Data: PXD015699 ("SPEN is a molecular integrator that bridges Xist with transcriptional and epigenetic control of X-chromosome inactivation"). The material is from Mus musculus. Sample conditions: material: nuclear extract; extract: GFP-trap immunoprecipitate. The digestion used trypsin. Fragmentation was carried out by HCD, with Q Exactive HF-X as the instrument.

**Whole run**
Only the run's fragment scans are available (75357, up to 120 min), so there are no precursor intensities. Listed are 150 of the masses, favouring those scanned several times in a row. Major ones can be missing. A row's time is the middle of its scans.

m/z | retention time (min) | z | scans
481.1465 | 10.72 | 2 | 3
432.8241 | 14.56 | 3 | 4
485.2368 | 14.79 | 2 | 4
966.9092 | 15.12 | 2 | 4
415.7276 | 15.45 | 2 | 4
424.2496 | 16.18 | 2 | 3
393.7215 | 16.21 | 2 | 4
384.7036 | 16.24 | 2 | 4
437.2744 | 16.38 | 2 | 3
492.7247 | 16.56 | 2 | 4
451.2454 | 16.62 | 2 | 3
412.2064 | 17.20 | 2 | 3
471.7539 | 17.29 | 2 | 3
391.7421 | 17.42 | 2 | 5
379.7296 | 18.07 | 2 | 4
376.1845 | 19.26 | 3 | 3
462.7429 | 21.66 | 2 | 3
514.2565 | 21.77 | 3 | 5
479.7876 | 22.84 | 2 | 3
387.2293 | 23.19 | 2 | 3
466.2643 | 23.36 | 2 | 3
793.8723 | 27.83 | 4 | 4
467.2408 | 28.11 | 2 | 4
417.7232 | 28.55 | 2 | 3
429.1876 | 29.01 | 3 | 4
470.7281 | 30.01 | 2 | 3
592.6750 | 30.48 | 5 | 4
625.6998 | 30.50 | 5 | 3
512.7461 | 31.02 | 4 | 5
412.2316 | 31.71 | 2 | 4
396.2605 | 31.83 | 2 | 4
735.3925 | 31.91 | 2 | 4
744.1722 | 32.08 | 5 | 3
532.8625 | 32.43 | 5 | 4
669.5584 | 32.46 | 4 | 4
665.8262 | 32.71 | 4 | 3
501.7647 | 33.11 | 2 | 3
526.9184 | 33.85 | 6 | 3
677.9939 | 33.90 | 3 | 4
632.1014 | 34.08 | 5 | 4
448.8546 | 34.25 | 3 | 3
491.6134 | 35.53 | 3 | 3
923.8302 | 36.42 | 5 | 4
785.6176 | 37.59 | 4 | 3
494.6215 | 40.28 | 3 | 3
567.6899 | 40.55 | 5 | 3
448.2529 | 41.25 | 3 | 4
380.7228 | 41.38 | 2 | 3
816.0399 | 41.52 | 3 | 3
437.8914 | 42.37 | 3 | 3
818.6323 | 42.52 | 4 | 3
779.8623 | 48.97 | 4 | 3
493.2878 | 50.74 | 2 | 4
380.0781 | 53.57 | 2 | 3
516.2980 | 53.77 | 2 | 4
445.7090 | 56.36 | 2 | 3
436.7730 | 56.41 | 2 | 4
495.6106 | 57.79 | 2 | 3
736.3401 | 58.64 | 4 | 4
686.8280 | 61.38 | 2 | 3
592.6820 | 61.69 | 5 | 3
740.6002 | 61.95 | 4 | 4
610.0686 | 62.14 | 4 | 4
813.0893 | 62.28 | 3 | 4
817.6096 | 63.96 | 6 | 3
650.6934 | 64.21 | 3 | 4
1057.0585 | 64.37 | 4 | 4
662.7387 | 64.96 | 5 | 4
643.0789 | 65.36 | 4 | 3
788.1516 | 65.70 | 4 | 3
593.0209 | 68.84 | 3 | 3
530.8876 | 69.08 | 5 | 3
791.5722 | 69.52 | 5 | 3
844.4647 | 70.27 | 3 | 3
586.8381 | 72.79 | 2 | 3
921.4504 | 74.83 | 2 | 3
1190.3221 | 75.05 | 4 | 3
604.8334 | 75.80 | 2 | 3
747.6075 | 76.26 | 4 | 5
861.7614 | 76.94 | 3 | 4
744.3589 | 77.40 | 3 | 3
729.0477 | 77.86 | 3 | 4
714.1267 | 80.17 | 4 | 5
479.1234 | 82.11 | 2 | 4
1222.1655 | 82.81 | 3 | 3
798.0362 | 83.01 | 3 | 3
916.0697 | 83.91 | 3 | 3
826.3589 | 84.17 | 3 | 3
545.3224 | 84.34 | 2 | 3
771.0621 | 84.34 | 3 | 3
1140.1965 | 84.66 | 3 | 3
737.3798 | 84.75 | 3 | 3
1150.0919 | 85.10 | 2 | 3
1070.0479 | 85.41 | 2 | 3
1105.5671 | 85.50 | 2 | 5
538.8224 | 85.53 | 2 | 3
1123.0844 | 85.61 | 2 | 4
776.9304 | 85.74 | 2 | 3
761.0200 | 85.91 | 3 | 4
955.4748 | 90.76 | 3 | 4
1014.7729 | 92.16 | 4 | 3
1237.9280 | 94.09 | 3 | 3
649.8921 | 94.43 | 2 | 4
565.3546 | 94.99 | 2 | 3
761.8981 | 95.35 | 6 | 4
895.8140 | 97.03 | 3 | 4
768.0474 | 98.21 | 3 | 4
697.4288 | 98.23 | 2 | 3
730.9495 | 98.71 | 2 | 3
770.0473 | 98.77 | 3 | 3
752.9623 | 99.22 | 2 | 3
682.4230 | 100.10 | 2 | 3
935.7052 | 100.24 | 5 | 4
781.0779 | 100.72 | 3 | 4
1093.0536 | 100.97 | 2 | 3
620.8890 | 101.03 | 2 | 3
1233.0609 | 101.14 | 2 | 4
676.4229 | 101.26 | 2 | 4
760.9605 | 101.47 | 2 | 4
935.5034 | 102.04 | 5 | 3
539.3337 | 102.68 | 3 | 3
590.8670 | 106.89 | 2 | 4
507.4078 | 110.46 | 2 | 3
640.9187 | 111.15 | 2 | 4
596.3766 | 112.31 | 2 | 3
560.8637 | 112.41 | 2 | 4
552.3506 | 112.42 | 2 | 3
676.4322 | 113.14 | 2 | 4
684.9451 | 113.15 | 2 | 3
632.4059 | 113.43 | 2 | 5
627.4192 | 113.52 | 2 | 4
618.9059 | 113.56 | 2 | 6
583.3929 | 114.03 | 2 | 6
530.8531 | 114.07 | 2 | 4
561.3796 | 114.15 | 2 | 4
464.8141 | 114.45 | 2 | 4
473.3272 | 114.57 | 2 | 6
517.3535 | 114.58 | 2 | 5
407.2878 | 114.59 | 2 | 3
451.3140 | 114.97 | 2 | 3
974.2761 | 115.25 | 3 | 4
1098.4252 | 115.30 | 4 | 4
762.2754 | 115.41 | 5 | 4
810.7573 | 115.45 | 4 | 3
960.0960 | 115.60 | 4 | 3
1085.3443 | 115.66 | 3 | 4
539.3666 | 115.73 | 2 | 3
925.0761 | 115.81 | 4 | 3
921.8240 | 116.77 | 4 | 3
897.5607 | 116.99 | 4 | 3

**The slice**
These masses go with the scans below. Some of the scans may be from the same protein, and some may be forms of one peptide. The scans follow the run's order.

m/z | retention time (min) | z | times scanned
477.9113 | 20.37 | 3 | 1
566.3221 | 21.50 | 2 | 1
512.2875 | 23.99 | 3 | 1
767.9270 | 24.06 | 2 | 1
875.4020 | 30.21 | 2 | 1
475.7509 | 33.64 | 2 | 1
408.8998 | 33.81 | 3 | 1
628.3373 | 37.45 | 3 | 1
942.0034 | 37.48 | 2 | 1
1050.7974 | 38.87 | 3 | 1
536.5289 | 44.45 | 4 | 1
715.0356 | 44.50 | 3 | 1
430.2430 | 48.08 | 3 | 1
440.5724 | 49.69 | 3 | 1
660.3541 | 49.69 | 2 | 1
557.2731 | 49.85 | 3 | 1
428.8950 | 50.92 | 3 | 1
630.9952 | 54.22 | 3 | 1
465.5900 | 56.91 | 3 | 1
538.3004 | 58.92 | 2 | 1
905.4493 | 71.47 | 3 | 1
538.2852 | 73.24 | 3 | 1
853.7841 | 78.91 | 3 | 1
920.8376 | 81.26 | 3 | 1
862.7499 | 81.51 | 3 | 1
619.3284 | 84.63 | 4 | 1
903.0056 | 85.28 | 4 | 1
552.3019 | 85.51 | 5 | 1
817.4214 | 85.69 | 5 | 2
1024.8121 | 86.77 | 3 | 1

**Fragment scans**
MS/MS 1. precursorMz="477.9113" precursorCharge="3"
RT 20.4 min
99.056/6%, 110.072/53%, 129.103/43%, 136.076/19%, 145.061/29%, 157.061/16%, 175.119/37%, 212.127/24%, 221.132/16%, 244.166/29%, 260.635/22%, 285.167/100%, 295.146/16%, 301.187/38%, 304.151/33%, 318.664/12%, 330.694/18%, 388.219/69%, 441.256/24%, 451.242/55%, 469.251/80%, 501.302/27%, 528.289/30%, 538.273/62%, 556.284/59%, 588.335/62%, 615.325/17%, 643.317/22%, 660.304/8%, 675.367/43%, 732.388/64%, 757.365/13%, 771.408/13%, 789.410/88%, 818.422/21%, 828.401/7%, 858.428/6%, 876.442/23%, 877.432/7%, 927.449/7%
Identified fragments:
m/z 244.166: y2
m/z 301.187: y3
m/z 388.219: y4
m/z 501.302: y5
m/z 588.335: y6
m/z 675.367: y7
m/z 732.388: y8
m/z 789.410: y9
m/z 876.442: y10
m/z 285.167: b3
m/z 469.251: b5
m/z 556.284: b6
m/z 643.317: b7
m/z 757.365: b9
m/z 129.103: y1-H2O
m/z 858.428: y10-H2O
m/z 99.056: b2-NH3^2
m/z 451.242: b5-H2O
m/z 538.273: b6-H2O
m/z 441.256: a5
m/z 528.289: a6
m/z 615.325: a7
m/z 145.061: SG internal
Candidate peptides:
#1 RGAPSSSGGSSISGPK, probability 0.99

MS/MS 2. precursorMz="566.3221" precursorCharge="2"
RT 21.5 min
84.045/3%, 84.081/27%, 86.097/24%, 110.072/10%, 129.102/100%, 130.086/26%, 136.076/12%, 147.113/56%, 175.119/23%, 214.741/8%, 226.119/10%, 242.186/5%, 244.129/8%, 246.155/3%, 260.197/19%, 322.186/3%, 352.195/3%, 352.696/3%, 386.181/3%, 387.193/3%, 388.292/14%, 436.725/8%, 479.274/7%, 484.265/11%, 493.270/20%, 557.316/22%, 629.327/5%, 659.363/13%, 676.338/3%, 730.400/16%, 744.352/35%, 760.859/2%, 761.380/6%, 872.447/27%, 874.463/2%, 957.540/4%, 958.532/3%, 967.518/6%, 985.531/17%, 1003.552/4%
Identified fragments:
m/z 147.113: y1
m/z 260.197: y2
m/z 388.292: y3
m/z 629.327: b5
m/z 744.352: b6
m/z 872.447: b7
m/z 436.725: b7^2
m/z 985.531: b8
m/z 493.270: b8^2
m/z 129.102: y1-H2O
m/z 130.086: y1-NH3
m/z 242.186: y2-H2O
m/z 967.518: b8-H2O
m/z 484.265: b8-H2O^2
m/z 957.540: a8
m/z 557.316: precursor-H2O^2
m/z 244.129: DK internal
m/z 84.045: imm E-H2O
m/z 84.081: imm K-NH3
m/z 86.097: imm L/I
Candidate peptides:
#1 TERELDKIK, probability 0.99

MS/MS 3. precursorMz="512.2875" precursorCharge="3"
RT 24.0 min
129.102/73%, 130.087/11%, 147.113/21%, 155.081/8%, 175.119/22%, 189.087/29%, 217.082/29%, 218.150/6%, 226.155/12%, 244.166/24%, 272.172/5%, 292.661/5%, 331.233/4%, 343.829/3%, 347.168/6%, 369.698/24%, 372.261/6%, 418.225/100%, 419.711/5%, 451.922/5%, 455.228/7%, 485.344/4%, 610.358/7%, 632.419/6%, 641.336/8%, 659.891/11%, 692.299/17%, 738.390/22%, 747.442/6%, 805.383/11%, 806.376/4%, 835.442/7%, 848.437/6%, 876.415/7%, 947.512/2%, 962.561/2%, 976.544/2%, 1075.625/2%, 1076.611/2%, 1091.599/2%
Identified fragments:
m/z 147.113: y1
m/z 244.166: y2
m/z 372.261: y3
m/z 485.344: y4
m/z 632.419: y5
m/z 747.442: y6
m/z 962.561: y8
m/z 1091.599: y9
m/z 610.358: y10^2
m/z 659.891: y11^2
m/z 217.082: b2
m/z 129.102: y1-H2O
m/z 130.087: y1-NH3
m/z 226.155: y2-H2O
m/z 189.087: a2
Candidate peptides:
#1 SEVKESKDFIKPK, probability 0.99

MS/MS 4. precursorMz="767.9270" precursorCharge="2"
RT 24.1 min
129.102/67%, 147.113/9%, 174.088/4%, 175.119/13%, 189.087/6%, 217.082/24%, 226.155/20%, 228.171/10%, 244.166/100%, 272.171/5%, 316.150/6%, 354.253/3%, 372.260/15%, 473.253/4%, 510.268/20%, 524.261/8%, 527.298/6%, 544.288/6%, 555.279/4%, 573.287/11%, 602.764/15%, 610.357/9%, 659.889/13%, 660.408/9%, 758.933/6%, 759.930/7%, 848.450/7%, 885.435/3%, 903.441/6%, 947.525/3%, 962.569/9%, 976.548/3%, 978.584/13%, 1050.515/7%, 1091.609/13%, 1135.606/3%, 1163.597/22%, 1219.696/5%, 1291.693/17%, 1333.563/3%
Same neutral mass as scan 3, at another charge and at about the same time. Recurring here: that scan's b2, y1, y2, y3, y8, y9, y10^2 and y11^2.
Identified fragments:
m/z 147.113: y1
m/z 244.166: y2
m/z 372.260: y3
m/z 962.569: y8
m/z 1091.609: y9
m/z 1219.696: y10
m/z 610.357: y10^2
m/z 659.889: y11^2
m/z 217.082: b2
m/z 316.150: b3
m/z 573.287: b5
m/z 903.441: b8
m/z 1050.515: b9
m/z 1163.597: b10
m/z 1291.693: b11
m/z 129.102: y1-H2O
m/z 226.155: y2-H2O
m/z 354.253: y3-H2O
m/z 555.279: b5-H2O
m/z 885.435: b8-H2O
m/z 189.087: a2
m/z 1135.606: a10
m/z 228.171: VK internal
Candidate peptides:
#1 SEVKESKDFIKPK, probability 0.99

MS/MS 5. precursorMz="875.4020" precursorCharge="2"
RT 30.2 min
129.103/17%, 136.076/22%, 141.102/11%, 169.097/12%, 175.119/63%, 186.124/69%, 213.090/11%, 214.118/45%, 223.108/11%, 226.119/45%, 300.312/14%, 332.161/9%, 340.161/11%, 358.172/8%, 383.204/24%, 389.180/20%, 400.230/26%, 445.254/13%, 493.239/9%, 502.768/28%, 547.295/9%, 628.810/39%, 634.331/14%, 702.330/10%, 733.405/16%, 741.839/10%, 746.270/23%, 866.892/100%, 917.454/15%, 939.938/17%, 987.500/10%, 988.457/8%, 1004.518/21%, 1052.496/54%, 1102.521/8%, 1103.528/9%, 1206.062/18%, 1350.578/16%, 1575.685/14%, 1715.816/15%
Identified fragments:
m/z 175.119: y1
m/z 400.230: y3
m/z 547.295: y4
m/z 634.331: y5
m/z 733.405: y6
m/z 445.254: y7^2
m/z 502.768: y8^2
m/z 628.810: y10^2
m/z 746.270: b6
m/z 1350.578: b11
m/z 1575.685: b13
m/z 383.204: y3-NH3
m/z 987.500: y8-NH3
m/z 1102.521: y9-NH3
m/z 741.839: y12-NH3^2
m/z 223.108: a2
m/z 866.892: precursor-NH3^2
m/z 226.119: PQ internal
m/z 332.161: SFP internal
m/z 136.076: imm Y
m/z 1103.528: y9-NH3 13C
Candidate peptides:
#1 SYNEHDDRVSFPQR, probability 0.99

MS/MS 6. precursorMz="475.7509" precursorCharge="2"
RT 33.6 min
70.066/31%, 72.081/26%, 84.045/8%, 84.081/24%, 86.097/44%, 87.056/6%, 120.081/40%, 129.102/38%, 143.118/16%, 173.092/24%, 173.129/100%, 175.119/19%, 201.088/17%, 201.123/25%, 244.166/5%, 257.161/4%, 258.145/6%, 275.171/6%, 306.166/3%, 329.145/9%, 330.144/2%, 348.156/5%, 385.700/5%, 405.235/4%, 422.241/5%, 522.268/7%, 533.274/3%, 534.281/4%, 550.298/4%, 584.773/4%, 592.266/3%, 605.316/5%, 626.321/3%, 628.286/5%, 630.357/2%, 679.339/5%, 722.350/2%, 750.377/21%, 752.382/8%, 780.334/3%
Identified fragments:
m/z 275.171: y2
m/z 422.241: y3
m/z 550.298: y4
m/z 679.339: y5
m/z 750.377: y6
m/z 201.123: b2
m/z 129.102: y1-H2O
m/z 257.161: y2-H2O
m/z 258.145: y2-NH3
m/z 533.274: y4-NH3
m/z 173.129: a2
m/z 244.166: a3
m/z 173.092: AE-CO internal
m/z 201.088: AE internal
m/z 329.145: AEQ internal
m/z 84.045: imm E-H2O
m/z 84.081: imm K-NH3
m/z 86.097: imm L/I
m/z 120.081: imm F
Candidate peptides:
#1 SLAEQFQK, probability 0.99

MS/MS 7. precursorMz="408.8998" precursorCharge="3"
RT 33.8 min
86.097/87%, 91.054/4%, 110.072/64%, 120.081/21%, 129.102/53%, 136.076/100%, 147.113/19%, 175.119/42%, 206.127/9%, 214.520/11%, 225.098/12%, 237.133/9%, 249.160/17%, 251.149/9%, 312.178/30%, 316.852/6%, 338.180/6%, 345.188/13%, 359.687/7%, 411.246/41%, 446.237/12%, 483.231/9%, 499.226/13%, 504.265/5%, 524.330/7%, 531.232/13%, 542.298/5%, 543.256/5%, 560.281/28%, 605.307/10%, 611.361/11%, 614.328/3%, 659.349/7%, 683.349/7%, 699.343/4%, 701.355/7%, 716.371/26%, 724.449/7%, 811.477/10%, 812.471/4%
Identified fragments:
m/z 175.119: y1
m/z 312.178: y2
m/z 411.246: y3
m/z 206.127: y3^2
m/z 524.330: y4
m/z 611.361: y5
m/z 724.449: y6
m/z 811.477: y7
m/z 316.852: y8^3
m/z 614.328: b5
m/z 701.355: b6
m/z 483.231: b4-H2O
m/z 683.349: b6-H2O
m/z 249.160: a2
m/z 225.098: HS internal
m/z 237.133: VH internal
m/z 251.149: LH internal
m/z 338.180: LHS internal
m/z 86.097: imm L/I
m/z 110.072: imm H
m/z 136.076: imm Y
Candidate peptides:
#1 YLHSLSIVHR, probability 0.99

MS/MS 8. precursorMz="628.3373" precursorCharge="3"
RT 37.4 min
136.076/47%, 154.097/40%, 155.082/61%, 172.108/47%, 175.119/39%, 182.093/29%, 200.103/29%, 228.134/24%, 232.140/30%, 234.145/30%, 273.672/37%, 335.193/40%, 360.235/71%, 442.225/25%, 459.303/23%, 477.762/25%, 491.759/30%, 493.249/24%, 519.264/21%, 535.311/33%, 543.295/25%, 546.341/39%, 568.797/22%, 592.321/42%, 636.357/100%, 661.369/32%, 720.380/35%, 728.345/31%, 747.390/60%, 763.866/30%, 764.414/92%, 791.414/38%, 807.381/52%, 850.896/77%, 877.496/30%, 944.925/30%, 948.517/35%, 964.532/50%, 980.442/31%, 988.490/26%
Identified fragments:
m/z 234.145: y2
m/z 335.193: y3
m/z 535.311: y5
m/z 636.357: y6
m/z 764.414: y7
m/z 877.496: y8
m/z 964.532: y9
m/z 228.134: b2
m/z 493.249: b4
m/z 592.321: b5
m/z 720.380: b6
m/z 791.414: b7
m/z 747.390: y7-NH3
m/z 988.490: b9-H2O
Candidate peptides:
#1 LNQHVQAQSLQTSLTSK, probability 0.99

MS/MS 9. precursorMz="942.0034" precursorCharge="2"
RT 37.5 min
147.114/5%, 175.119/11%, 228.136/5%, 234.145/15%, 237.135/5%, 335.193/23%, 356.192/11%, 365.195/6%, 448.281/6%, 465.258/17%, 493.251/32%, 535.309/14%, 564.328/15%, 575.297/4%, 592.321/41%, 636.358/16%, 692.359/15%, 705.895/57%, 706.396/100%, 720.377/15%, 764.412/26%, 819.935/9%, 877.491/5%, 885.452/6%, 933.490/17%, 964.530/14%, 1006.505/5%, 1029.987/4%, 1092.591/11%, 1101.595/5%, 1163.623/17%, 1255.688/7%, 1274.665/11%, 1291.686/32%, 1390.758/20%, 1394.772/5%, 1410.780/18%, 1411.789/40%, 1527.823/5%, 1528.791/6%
Same neutral mass as scan 8, in a different charge state and at about the same time. The peaks in common include that scan's b6, y2, y3, y5, y6, y7, y8 and y9.
Identified fragments:
m/z 147.114: y1
m/z 234.145: y2
m/z 335.193: y3
m/z 448.281: y4
m/z 535.309: y5
m/z 636.358: y6
m/z 764.412: y7
m/z 877.491: y8
m/z 964.530: y9
m/z 1092.591: y10
m/z 1163.623: y11
m/z 1291.686: y12
m/z 1390.758: y13
m/z 1527.823: y14
m/z 885.452: y16^2
m/z 228.136: b2
m/z 356.192: b3
m/z 493.251: b4
m/z 592.321: b5
m/z 720.377: b6
m/z 1006.505: b9
m/z 1274.665: y12-NH3
m/z 819.935: y15-NH3^2
m/z 575.297: b5-NH3
m/z 1101.595: b10-H2O
m/z 465.258: a4
m/z 564.328: a5
m/z 933.490: precursor-NH3^2
m/z 237.135: HV internal
m/z 365.195: QHV internal
Candidate peptides:
#1 LNQHVQAQSLQTSLTSK, probability 0.99

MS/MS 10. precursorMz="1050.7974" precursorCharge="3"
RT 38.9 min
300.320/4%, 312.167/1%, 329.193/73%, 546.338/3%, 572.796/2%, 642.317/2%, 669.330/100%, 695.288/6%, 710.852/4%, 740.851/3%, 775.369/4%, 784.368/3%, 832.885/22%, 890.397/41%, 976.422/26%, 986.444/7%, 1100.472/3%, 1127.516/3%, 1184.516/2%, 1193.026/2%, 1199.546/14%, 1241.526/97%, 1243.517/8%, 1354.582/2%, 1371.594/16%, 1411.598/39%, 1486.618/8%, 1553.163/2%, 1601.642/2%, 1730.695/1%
Identified fragments:
m/z 669.330: y6
m/z 784.368: y7
m/z 1100.472: y10
m/z 1199.546: y11
m/z 1371.594: y13
m/z 1486.618: y14
m/z 1601.642: y15
m/z 1730.695: y16
m/z 1354.582: y25^2
m/z 329.193: b3
m/z 572.796: b12^2
m/z 710.852: b14^2
m/z 775.369: b15^2
m/z 832.885: b16^2
m/z 890.397: b17^2
m/z 976.422: b19^2
m/z 1241.526: b24^2
m/z 1411.598: b27^2
m/z 312.167: b3-NH3
Candidate peptides:
#1 SGR(me2)GGSGVQSSRFEEDDGDVAMNDPQDGPR, probability 0.20
#2 SGRGGSGVQSSR(me2)FEEDDGDVAMNDPQDGPR, probability 0.15
#3 none of these, probability 0.65
Too few site-determining ions to place the modification firmly.

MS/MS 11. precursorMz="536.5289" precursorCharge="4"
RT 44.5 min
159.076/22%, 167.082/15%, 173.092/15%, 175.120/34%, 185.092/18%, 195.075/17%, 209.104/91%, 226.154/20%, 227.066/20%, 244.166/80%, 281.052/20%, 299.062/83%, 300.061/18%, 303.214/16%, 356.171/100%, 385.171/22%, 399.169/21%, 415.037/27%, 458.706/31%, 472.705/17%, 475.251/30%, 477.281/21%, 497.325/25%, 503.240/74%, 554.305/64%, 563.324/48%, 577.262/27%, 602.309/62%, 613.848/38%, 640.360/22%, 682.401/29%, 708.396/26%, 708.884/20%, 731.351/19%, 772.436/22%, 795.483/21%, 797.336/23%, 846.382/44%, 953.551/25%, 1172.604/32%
Identified fragments:
m/z 554.305: y5
m/z 682.401: y6
m/z 795.483: y7
m/z 953.551: y9
m/z 477.281: y9^2
m/z 563.324: y11^2
m/z 613.848: y12^2
m/z 209.104: b2
m/z 356.171: b3
m/z 503.240: b4
m/z 602.309: b5
m/z 731.351: b6
m/z 846.382: b7
m/z 640.360: y13-H2O^2
m/z 159.076: AS internal
m/z 173.092: AT internal
Candidate peptides:
#1 AHFFVEDATTASALKGVNHK, probability 0.99

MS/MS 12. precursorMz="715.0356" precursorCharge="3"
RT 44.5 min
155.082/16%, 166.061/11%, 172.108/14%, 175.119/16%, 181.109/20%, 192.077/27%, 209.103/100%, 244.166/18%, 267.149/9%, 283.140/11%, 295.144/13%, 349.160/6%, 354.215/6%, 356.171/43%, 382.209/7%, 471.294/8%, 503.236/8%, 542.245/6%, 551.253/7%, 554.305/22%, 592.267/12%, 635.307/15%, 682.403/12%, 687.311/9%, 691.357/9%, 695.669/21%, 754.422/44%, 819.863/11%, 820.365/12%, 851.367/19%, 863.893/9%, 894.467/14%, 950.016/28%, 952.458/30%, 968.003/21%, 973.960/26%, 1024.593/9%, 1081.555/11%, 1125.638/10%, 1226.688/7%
The same neutral mass as scan 11, at another charge and at about the same time. Shared peaks include that scan's b2, b3, b4, y5 and y6.
Identified fragments:
m/z 554.305: y5
m/z 682.403: y6
m/z 1024.593: y10
m/z 1125.638: y11
m/z 1226.688: y12
m/z 894.467: y17^2
m/z 968.003: y18^2
m/z 691.357: y19^3
m/z 209.103: b2
m/z 356.171: b3
m/z 503.236: b4
m/z 267.149: y2-NH3
m/z 551.253: b10-H2O^2
m/z 181.109: a2
m/z 295.144: FF internal
Candidate peptides:
#1 AHFFVEDATTASALKGVNHK, probability 0.90

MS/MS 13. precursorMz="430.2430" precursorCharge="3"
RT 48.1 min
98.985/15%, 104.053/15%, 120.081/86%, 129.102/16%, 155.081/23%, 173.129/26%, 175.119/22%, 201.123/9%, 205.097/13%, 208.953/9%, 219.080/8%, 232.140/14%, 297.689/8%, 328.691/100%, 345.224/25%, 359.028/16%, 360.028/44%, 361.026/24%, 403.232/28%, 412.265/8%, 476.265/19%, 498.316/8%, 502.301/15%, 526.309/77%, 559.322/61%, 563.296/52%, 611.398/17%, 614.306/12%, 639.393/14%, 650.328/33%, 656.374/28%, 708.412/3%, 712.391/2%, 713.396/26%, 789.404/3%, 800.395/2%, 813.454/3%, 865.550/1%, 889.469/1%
Identified fragments:
m/z 175.119: y1
m/z 232.140: y2
m/z 345.224: y3
m/z 476.265: y4
m/z 563.296: y5
m/z 650.328: y6
m/z 412.265: b4
m/z 526.309: b5
m/z 639.393: b6
m/z 813.454: b8
m/z 708.412: b7-H2O
m/z 498.316: a5
m/z 611.398: a6
m/z 104.053: imm M
Candidate peptides:
#1 GRVVNISSMLGR, probability 0.99

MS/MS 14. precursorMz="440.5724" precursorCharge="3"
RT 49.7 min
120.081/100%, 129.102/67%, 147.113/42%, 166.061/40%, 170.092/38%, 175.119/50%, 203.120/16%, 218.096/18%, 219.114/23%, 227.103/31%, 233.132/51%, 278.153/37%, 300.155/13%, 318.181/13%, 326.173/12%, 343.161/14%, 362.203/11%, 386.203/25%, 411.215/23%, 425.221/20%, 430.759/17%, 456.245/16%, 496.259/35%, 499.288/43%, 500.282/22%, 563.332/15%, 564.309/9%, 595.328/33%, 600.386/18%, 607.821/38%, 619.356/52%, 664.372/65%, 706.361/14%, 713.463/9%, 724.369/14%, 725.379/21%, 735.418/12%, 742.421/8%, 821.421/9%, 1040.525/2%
Identified fragments:
m/z 147.113: y1
m/z 278.153: y2
m/z 425.221: y3
m/z 496.259: y4
m/z 595.328: y5
m/z 724.369: y6
m/z 821.421: y7
m/z 411.215: y7^2
m/z 386.203: b4
m/z 499.288: b5
m/z 725.379: b7
m/z 129.102: y1-H2O
m/z 706.361: y6-H2O
m/z 120.081: b3-H2O^2
m/z 300.155: GEI internal
m/z 318.181: VAF internal
m/z 326.173: PEV internal
Candidate peptides:
#1 AKGEIPEVAFMK, probability 0.99

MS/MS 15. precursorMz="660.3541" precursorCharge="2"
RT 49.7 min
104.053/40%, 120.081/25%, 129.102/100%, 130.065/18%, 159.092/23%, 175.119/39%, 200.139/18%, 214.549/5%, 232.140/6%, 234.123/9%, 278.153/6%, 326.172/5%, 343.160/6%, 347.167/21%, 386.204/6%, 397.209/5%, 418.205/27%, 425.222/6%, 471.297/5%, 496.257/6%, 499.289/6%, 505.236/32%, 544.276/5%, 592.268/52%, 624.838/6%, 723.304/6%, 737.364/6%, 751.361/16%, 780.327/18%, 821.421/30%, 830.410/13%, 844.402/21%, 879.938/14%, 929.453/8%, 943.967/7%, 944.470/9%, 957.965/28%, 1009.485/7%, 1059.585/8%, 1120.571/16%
The same neutral mass as scan 14, in a different charge state and at about the same time. Recurring here: that scan's b4, b5, y2, y3, y4 and y7.
Identified fragments:
m/z 278.153: y2
m/z 425.222: y3
m/z 496.257: y4
m/z 821.421: y7
m/z 1120.571: y10
m/z 624.838: y11^2
m/z 200.139: b2
m/z 386.204: b4
m/z 499.289: b5
m/z 129.102: y1-H2O
m/z 326.172: PEV internal
m/z 397.209: GEIP internal
m/z 544.276: PEVAF internal
m/z 104.053: imm M
m/z 120.081: imm F
Candidate peptides:
#1 AKGEIPEVAFMK, probability 0.99

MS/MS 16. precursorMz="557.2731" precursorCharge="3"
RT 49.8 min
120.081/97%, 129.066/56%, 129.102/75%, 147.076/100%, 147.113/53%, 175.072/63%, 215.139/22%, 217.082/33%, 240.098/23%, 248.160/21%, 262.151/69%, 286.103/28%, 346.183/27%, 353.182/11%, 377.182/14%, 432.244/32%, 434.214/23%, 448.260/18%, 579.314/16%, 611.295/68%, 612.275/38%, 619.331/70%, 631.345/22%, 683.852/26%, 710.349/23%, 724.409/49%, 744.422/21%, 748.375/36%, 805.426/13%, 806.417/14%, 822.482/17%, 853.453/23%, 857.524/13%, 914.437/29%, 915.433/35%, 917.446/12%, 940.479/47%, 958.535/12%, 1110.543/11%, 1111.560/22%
Identified fragments:
m/z 147.113: y1
m/z 248.160: y2
m/z 432.244: y4
m/z 579.314: y5
m/z 619.331: y10^2
m/z 683.852: y11^2
m/z 748.375: y12^2
m/z 175.072: b2
m/z 129.102: y1-H2O
m/z 286.103: b3-H2O
m/z 147.076: a2
m/z 806.417: PYRLEF internal
m/z 120.081: imm F
Candidate peptides:
#1 SSEEPYRLEFPSTK, probability 0.99
Another precursor seems to contribute: SSSEIYGLMK (2+, m/z 557.78): y4 448.260, y6 724.409, y7 853.453, y8 940.479

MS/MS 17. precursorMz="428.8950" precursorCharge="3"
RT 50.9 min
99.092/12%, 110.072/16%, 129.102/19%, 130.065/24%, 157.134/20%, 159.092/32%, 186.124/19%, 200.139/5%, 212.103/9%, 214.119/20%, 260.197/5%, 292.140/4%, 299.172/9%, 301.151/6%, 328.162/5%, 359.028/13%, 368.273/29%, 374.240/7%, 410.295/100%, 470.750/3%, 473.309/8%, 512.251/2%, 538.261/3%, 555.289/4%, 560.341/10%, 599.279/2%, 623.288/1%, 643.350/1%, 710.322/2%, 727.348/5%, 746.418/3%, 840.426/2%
Identified fragments:
m/z 260.197: y2
m/z 374.240: y3
m/z 473.309: y4
m/z 560.341: y5
m/z 746.418: y6
m/z 214.119: b2
m/z 328.162: b3
m/z 129.102: y1-H2O
m/z 470.750: y8-NH3^2
m/z 186.124: a2
m/z 301.151: SVN internal
m/z 159.092: imm W
Candidate peptides:
#1 NVNPNWSVNIK, probability 0.99

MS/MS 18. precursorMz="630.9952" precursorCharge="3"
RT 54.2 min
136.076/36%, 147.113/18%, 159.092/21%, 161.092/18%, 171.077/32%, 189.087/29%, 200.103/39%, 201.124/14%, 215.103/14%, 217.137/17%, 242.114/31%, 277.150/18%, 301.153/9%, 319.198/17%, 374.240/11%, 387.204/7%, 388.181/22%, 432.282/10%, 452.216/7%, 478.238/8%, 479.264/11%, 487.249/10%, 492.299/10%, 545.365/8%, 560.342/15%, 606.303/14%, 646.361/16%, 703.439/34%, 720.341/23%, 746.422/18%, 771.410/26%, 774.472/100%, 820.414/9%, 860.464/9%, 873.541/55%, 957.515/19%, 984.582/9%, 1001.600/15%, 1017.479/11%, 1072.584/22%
Relative to scan 17, this peptide measures about 606.30 Da heavier. The peaks in common include scan 17's y3, y5 and y6. Moved by the same mass: scan 17's b2 to 820.414 (b7 here).
Identified fragments:
m/z 147.113: y1
m/z 374.240: y3
m/z 560.342: y5
m/z 746.422: y6
m/z 860.464: y7
m/z 957.515: y8
m/z 479.264: y8^2
m/z 215.103: b2
m/z 820.414: b7
m/z 301.153: SVN internal
m/z 136.076: imm Y
m/z 159.092: imm W
Candidate peptides:
#1 VDYTKNVNPNWSVNIK, probability 0.99
Another precursor seems to contribute: STAQVAASLLATK (2+, m/z 630.86): b2 189.087, y3 319.198, b4 388.181, y4 432.282, b5 487.249, y5 545.365, y7 703.439, y8 774.472, y9 873.541, y10 1001.600

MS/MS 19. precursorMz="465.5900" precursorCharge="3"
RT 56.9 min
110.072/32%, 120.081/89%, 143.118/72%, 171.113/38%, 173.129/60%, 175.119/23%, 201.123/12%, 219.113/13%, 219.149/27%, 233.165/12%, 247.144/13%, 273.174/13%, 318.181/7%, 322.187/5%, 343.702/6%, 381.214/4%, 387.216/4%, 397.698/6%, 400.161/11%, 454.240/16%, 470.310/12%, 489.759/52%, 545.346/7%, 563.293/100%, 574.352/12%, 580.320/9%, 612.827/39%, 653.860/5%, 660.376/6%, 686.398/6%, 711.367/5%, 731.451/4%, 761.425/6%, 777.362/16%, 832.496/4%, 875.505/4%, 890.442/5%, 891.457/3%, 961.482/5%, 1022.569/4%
Identified fragments:
m/z 175.119: y1
m/z 322.187: y2
m/z 397.698: y6^2
m/z 454.240: y7^2
m/z 489.759: y8^2
m/z 563.293: y9^2
m/z 612.827: y10^2
m/z 171.113: b2
m/z 777.362: y6-NH3
m/z 890.442: y7-NH3
m/z 961.482: y8-NH3
m/z 143.118: a2
m/z 173.129: IS-CO internal
m/z 201.123: IS internal
m/z 219.113: FA internal
m/z 219.149: VF-CO internal
m/z 247.144: VF internal
m/z 318.181: VFA internal
m/z 120.081: imm F
Candidate peptides:
#1 GLVFAISNDRFR, probability 0.99

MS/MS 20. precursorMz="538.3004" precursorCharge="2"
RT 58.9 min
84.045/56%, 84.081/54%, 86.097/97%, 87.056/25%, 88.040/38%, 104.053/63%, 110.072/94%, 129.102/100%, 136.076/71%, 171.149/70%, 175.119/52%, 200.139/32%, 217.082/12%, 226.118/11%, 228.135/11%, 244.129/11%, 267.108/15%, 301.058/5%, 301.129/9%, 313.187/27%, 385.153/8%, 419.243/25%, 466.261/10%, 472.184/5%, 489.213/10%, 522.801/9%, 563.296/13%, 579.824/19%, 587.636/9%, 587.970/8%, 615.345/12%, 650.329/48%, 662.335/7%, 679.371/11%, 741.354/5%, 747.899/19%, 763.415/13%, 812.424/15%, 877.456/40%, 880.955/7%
Against scan 13, the neutral mass is about 213.12 Da lighter. Recurring here: that scan's y1, y5 and y6. Moved by the same mass: scan 13's b5 to 313.187 (b3 here).
Identified fragments:
m/z 175.119: y1
m/z 563.296: y5
m/z 650.329: y6
m/z 763.415: y7
m/z 877.456: y8
m/z 313.187: b3
m/z 171.149: a2
m/z 86.097: imm L/I
m/z 87.056: imm N
m/z 104.053: imm M
Candidate peptides:
#1 VVNISSMLGR, probability 0.99

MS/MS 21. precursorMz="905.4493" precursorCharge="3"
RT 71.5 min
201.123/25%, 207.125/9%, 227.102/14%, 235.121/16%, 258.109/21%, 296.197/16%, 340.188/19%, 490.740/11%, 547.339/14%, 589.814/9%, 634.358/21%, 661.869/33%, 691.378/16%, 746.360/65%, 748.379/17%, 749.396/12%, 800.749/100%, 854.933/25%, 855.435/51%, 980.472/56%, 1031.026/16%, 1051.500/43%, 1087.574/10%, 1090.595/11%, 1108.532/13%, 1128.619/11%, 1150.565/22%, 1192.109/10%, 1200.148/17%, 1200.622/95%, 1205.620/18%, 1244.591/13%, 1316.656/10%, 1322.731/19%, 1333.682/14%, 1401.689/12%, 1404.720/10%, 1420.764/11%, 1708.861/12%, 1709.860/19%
Identified fragments:
m/z 547.339: y4
m/z 1051.500: y9
m/z 1150.565: y10
m/z 1128.619: b10
m/z 1401.689: b13
Candidate peptides:
#1 KVTSLDELLEGESYVCASNEPFRK, probability 0.60
#2 none of these, probability 0.40

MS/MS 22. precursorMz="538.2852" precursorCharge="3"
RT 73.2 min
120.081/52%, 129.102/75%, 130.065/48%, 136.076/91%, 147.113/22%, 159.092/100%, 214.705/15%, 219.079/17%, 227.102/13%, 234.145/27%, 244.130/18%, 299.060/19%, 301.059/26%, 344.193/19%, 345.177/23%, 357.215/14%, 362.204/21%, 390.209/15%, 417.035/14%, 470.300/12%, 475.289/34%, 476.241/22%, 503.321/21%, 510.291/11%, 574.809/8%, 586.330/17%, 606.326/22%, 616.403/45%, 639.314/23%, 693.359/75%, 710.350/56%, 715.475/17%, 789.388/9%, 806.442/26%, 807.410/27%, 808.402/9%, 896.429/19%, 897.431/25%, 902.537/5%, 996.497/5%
Identified fragments:
m/z 147.113: y1
m/z 234.145: y2
m/z 362.204: y3
m/z 475.289: y4
m/z 606.326: y5
m/z 693.359: y6
m/z 806.442: y7
m/z 807.410: b6
m/z 129.102: y1-H2O
m/z 344.193: y3-H2O
m/z 345.177: y3-NH3
m/z 789.388: b6-H2O
m/z 219.079: SM internal
m/z 244.130: DK internal
m/z 136.076: imm Y
m/z 159.092: imm W
Candidate peptides:
#1 YDKTWLLSMIQSK, probability 0.99

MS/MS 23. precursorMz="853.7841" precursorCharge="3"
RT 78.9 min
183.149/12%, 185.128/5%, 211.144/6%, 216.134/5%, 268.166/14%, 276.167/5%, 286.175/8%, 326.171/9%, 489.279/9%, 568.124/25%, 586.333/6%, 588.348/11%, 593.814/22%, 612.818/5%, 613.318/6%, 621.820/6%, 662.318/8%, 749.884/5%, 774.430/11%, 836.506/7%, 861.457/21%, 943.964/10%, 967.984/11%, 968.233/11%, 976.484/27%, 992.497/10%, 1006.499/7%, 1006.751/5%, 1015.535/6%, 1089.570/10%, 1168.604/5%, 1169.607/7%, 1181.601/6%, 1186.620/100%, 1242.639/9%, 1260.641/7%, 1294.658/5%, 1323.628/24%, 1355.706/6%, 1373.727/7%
Identified fragments:
m/z 276.167: y2
m/z 489.279: y4
m/z 588.348: y5
m/z 774.430: y6
m/z 861.457: y7
m/z 976.484: y8
m/z 1089.570: y9
m/z 1186.620: y10
m/z 593.814: y10^2
m/z 216.134: b2
m/z 1015.535: b10
m/z 1260.641: b13
m/z 1373.727: b14
m/z 1168.604: y10-H2O
m/z 1169.607: y10-NH3
m/z 1242.639: b13-H2O
m/z 621.820: b13-H2O^2
m/z 1355.706: b14-H2O
m/z 183.149: LP-CO internal
m/z 211.144: LP internal
m/z 326.171: PLD internal
Candidate peptides:
#1 SKELGSSVNLGTSLPLDSWVNVTR, probability 0.90

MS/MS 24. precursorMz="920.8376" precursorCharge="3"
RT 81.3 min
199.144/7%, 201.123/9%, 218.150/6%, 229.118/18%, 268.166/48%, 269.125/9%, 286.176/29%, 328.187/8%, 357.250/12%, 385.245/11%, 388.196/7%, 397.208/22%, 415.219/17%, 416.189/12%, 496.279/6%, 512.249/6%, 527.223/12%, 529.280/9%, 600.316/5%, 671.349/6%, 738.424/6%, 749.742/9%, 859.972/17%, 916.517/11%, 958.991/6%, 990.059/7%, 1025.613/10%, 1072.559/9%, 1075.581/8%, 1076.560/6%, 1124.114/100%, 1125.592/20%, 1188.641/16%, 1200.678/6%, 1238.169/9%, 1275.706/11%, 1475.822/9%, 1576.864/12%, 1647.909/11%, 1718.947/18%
Identified fragments:
m/z 218.150: y2
m/z 1025.613: y9
m/z 1275.706: y11
m/z 1475.822: y13
m/z 738.424: y13^2
m/z 1576.864: y14
m/z 1647.909: y15
m/z 1718.947: y16
m/z 859.972: y16^2
m/z 916.517: y17^2
m/z 990.059: y18^2
m/z 1075.581: y20^2
m/z 1124.114: y21^2
m/z 1188.641: y22^2
m/z 1238.169: y23^2
m/z 286.176: b3
m/z 385.245: b4
m/z 201.123: y2-NH3
m/z 268.166: b3-H2O
m/z 496.279: b5-H2O
m/z 357.250: a4
m/z 199.144: VV internal
m/z 229.118: VE internal
m/z 269.125: PGN internal
m/z 328.187: VVE internal
m/z 415.219: SVVE internal
m/z 529.280: PGNFI internal
m/z 600.316: PGNFIA internal
Candidate peptides:
#1 VSVVEPGNFIAATSLYSPERIQAIAK, probability 0.99

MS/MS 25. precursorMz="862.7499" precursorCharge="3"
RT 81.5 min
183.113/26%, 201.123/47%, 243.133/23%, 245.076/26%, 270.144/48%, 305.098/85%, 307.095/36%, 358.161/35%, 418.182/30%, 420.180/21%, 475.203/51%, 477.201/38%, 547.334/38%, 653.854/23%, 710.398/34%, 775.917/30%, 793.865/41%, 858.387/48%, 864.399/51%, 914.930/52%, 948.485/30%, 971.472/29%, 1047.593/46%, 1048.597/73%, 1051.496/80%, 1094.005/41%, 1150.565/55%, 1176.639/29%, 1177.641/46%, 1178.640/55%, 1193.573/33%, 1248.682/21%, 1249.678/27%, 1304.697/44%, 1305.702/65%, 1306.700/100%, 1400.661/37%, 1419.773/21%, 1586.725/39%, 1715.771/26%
Identified fragments:
m/z 547.334: y4
m/z 948.485: y8
m/z 1051.496: y9
m/z 1150.565: y10
m/z 1400.661: y12
m/z 1586.725: y14
m/z 793.865: y14^2
m/z 1715.771: y15
m/z 858.387: y15^2
m/z 914.930: y16^2
m/z 971.472: y17^2
m/z 1193.573: y21^2
m/z 201.123: b2
m/z 183.113: b2-H2O
m/z 270.144: b3-H2O
m/z 358.161: LDE internal
Candidate peptides:
#1 VTSLDELLEGESYVCASNEPFRK, probability 0.90

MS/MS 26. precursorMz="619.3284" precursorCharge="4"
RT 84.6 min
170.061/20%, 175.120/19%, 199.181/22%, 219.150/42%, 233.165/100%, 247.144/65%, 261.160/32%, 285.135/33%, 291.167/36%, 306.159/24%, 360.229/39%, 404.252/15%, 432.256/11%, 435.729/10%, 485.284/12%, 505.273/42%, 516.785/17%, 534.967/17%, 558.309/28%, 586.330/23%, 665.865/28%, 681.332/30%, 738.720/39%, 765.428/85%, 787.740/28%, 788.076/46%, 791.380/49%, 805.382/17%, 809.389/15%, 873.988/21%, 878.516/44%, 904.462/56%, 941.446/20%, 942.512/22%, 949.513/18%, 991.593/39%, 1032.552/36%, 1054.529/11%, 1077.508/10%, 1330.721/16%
Identified fragments:
m/z 291.167: y3
m/z 404.252: y4
m/z 791.380: y7
m/z 904.462: y8
m/z 1032.552: y9
m/z 516.785: y9^2
m/z 1330.721: y12
m/z 665.865: y12^2
m/z 873.988: y16^2
m/z 942.512: y17^2
m/z 738.720: y20^3
m/z 787.740: y21^3
m/z 261.160: b2
m/z 233.165: a2
m/z 219.150: FV-CO internal
m/z 247.144: FV internal
m/z 360.229: IFV internal
m/z 788.076: y21^3 13C
Candidate peptides:
#1 LFNESHGIFVGLQKIEEELSGK, probability 0.90

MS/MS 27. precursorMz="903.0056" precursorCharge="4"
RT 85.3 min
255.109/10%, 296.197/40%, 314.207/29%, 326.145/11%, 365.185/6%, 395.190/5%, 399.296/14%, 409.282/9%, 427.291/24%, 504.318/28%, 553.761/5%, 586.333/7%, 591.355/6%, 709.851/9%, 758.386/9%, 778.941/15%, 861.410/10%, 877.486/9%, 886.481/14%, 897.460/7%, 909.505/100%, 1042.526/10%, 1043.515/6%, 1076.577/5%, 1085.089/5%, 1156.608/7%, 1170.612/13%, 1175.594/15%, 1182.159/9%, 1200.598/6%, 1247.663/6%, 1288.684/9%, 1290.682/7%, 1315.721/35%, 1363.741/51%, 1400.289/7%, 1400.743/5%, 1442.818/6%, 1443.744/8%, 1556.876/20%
Identified fragments:
m/z 365.185: y3
m/z 591.355: y5
m/z 1556.876: y13
m/z 778.941: y13^2
m/z 1085.089: y18^2
m/z 1363.741: y23^2
m/z 909.505: y23^3
m/z 314.207: b3
m/z 427.291: b4
m/z 1076.577: y18-NH3^2
m/z 296.197: b3-H2O
m/z 409.282: b4-H2O
m/z 399.296: a4
Candidate peptides:
#1 ISIIINASAPPYTVQNELKPEQIEQLKLIMSK, probability 0.60
#2 none of these, probability 0.40

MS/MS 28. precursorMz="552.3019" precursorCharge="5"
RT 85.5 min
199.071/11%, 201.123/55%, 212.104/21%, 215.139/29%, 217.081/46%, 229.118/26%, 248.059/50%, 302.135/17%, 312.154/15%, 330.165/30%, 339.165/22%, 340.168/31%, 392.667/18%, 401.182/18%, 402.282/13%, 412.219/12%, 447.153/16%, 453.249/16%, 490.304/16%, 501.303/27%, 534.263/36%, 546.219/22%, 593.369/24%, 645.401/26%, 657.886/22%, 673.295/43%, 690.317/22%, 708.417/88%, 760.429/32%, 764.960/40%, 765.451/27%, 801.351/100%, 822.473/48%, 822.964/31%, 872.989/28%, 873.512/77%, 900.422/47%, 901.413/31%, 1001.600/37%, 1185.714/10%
Identified fragments:
m/z 402.282: y3
m/z 645.401: y6
m/z 760.429: y7
m/z 873.512: y8
m/z 1001.600: y9
m/z 501.303: y9^2
m/z 1185.714: y11
m/z 593.369: y11^2
m/z 657.886: y12^2
m/z 708.417: y13^2
m/z 764.960: y14^2
m/z 822.473: y15^2
m/z 872.989: y16^2
m/z 673.295: b6
m/z 801.351: b7
m/z 401.182: b7^2
m/z 900.422: b8
m/z 392.667: b7-NH3^2
m/z 199.071: TD-H2O internal
m/z 201.123: DI-CO internal
m/z 215.139: LT internal
m/z 217.081: TD internal
m/z 229.118: DI internal
m/z 302.135: TEA internal
m/z 312.154: LTD-H2O internal
m/z 330.165: LTD internal
Candidate peptides:
#1 TAHSFEQVLTDITEAIKLDSGVVKR, probability 0.99

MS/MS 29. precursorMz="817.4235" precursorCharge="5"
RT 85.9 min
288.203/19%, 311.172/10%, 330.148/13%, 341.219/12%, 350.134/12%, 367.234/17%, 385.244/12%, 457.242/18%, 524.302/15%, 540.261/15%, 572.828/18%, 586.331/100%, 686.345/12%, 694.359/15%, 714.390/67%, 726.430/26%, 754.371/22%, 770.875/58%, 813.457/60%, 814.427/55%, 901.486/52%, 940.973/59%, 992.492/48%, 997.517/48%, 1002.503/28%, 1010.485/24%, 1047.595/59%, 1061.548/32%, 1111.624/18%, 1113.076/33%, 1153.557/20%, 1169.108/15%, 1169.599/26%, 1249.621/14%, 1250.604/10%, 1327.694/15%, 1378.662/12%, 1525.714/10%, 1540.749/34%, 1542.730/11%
Identified fragments:
m/z 1540.749: y14
m/z 770.875: y14^2
m/z 1047.595: b9
m/z 524.302: b9^2
m/z 572.828: b10^2
Candidate peptides:
#1 LLRLDGHELPPPISFDVEAPTMLPPCKGSYFGTENLK via the M+1 peak, probability 0.60
#2 none of these, probability 0.40

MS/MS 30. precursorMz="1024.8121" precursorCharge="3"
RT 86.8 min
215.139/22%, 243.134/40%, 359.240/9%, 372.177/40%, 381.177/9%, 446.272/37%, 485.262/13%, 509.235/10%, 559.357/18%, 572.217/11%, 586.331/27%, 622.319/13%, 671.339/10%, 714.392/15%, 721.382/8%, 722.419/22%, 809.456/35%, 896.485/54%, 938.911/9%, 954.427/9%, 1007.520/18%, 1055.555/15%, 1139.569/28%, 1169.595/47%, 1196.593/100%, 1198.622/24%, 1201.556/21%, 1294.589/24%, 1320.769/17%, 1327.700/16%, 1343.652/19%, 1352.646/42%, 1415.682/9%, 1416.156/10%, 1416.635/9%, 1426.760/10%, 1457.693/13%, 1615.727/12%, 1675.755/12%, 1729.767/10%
Identified fragments:
m/z 359.240: y3
m/z 446.272: y4
m/z 559.357: y5
m/z 722.419: y6
m/z 809.456: y7
m/z 896.485: y8
m/z 1139.569: y10
m/z 1196.593: y11
m/z 1343.652: y12
m/z 1457.693: y13
m/z 1675.755: y15
m/z 1201.556: y21^2
m/z 1294.589: y22^2
m/z 243.134: b2
m/z 372.177: b3
m/z 485.262: b4
m/z 671.339: b5
m/z 1055.555: b8
m/z 1169.595: b9
m/z 1615.727: b13
m/z 1729.767: b14
m/z 1007.520: y9-NH3
m/z 215.139: a2
Candidate peptides:
#1 LEELWLDRNPMCDNFGDQSSYISAIR, probability 0.99

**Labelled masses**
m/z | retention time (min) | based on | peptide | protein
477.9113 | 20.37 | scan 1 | RGAPSSSGGSSISGPK | Dclk2
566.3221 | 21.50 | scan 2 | TERELDKIK | Nxf1
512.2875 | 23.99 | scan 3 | SEVKESKDFIKPK | Dclk2
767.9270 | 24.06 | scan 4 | SEVKESKDFIKPK | Dclk2
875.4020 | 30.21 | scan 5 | SYNEHDDRVSFPQR | Nxf1
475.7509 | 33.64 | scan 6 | SLAEQFQK | Usp54
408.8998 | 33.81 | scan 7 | YLHSLSIVHR | Dclk2
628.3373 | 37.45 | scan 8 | LNQHVQAQSLQTSLTSK | Usp54
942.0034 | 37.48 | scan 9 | LNQHVQAQSLQTSLTSK | Usp54
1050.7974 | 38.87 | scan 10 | SGR(me2)GGSGVQSSRFEEDDGDVAMNDPQDGPR (only a guess) | Nxf1, if the peptide is right
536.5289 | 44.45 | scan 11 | AHFFVEDATTASALKGVNHK | Nxf1
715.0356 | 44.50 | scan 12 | AHFFVEDATTASALKGVNHK | Nxf1
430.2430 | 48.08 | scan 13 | GRVVNISSMLGR | Bdh1
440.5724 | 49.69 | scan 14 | AKGEIPEVAFMK | Nxf1
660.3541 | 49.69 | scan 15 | AKGEIPEVAFMK | Nxf1
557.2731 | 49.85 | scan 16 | SSEEPYRLEFPSTK | Usp54
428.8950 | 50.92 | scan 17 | NVNPNWSVNIK | Dclk2
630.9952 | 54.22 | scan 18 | VDYTKNVNPNWSVNIK | Dclk2
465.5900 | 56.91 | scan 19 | GLVFAISNDRFR | Dclk2
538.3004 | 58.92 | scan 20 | VVNISSMLGR | Bdh1
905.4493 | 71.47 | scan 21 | KVTSLDELLEGESYVCASNEPFRK (uncertain) | Dclk2, if the peptide is right
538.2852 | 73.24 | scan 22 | YDKTWLLSMIQSK | Nxf1
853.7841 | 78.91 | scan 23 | SKELGSSVNLGTSLPLDSWVNVTR | Usp54
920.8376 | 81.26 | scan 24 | VSVVEPGNFIAATSLYSPERIQAIAK | Bdh1
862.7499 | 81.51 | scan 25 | VTSLDELLEGESYVCASNEPFRK | Dclk2
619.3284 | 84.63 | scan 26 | LFNESHGIFVGLQKIEEELSGK | Nup85
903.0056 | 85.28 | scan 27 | ISIIINASAPPYTVQNELKPEQIEQLKLIMSK (uncertain) | Nxf1, if the peptide is right
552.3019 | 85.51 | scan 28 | TAHSFEQVLTDITEAIKLDSGVVKR | Dclk2
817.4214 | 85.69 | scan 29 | LLRLDGHELPPPISFDVEAPTMLPPCKGSYFGTENLK via the M+1 peak (uncertain) | Nxf1, if the peptide is right
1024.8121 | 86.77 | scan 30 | LEELWLDRNPMCDNFGDQSSYISAIR | Nxf1

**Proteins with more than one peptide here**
- Scans 1, 3, 4, 7, 17, 18, 19, 25 and 28: 8 peptides of Serine/threonine-protein kinase DCLK2 (Dclk2, Q6PGN3). These scans cover residues 25-40, 86-97, 132-170, 184-196, 219-243 and 504-513 of its 756 residues. Scan 21 may belong here too.
- Scans 2, 5, 11, 12, 14, 15, 22 and 30: 6 peptides of Nuclear RNA export factor 1 (Nxf1, Q99JX7). These scans cover residues 7-20, 129-141, 158-177, 304-312, 316-341 and 607-618 of its 618 residues. Scans 10, 27 and 29 may belong here too.
- Scans 6, 8, 9, 16 and 23: 4 peptides of Ubiquitin carboxyl-terminal hydrolase 54 (Usp54, Q8BL06). These scans cover residues 1042-1058, 1062-1075, 1080-1087 and 1194-1217 of its 1588 residues.
- Scans 13, 20 and 24: 3 peptides of D-beta-hydroxybutyrate dehydrogenase, mitochondrial (Bdh1, Q80XN0). These scans cover residues 188-199 and 233-258 of its 343 residues.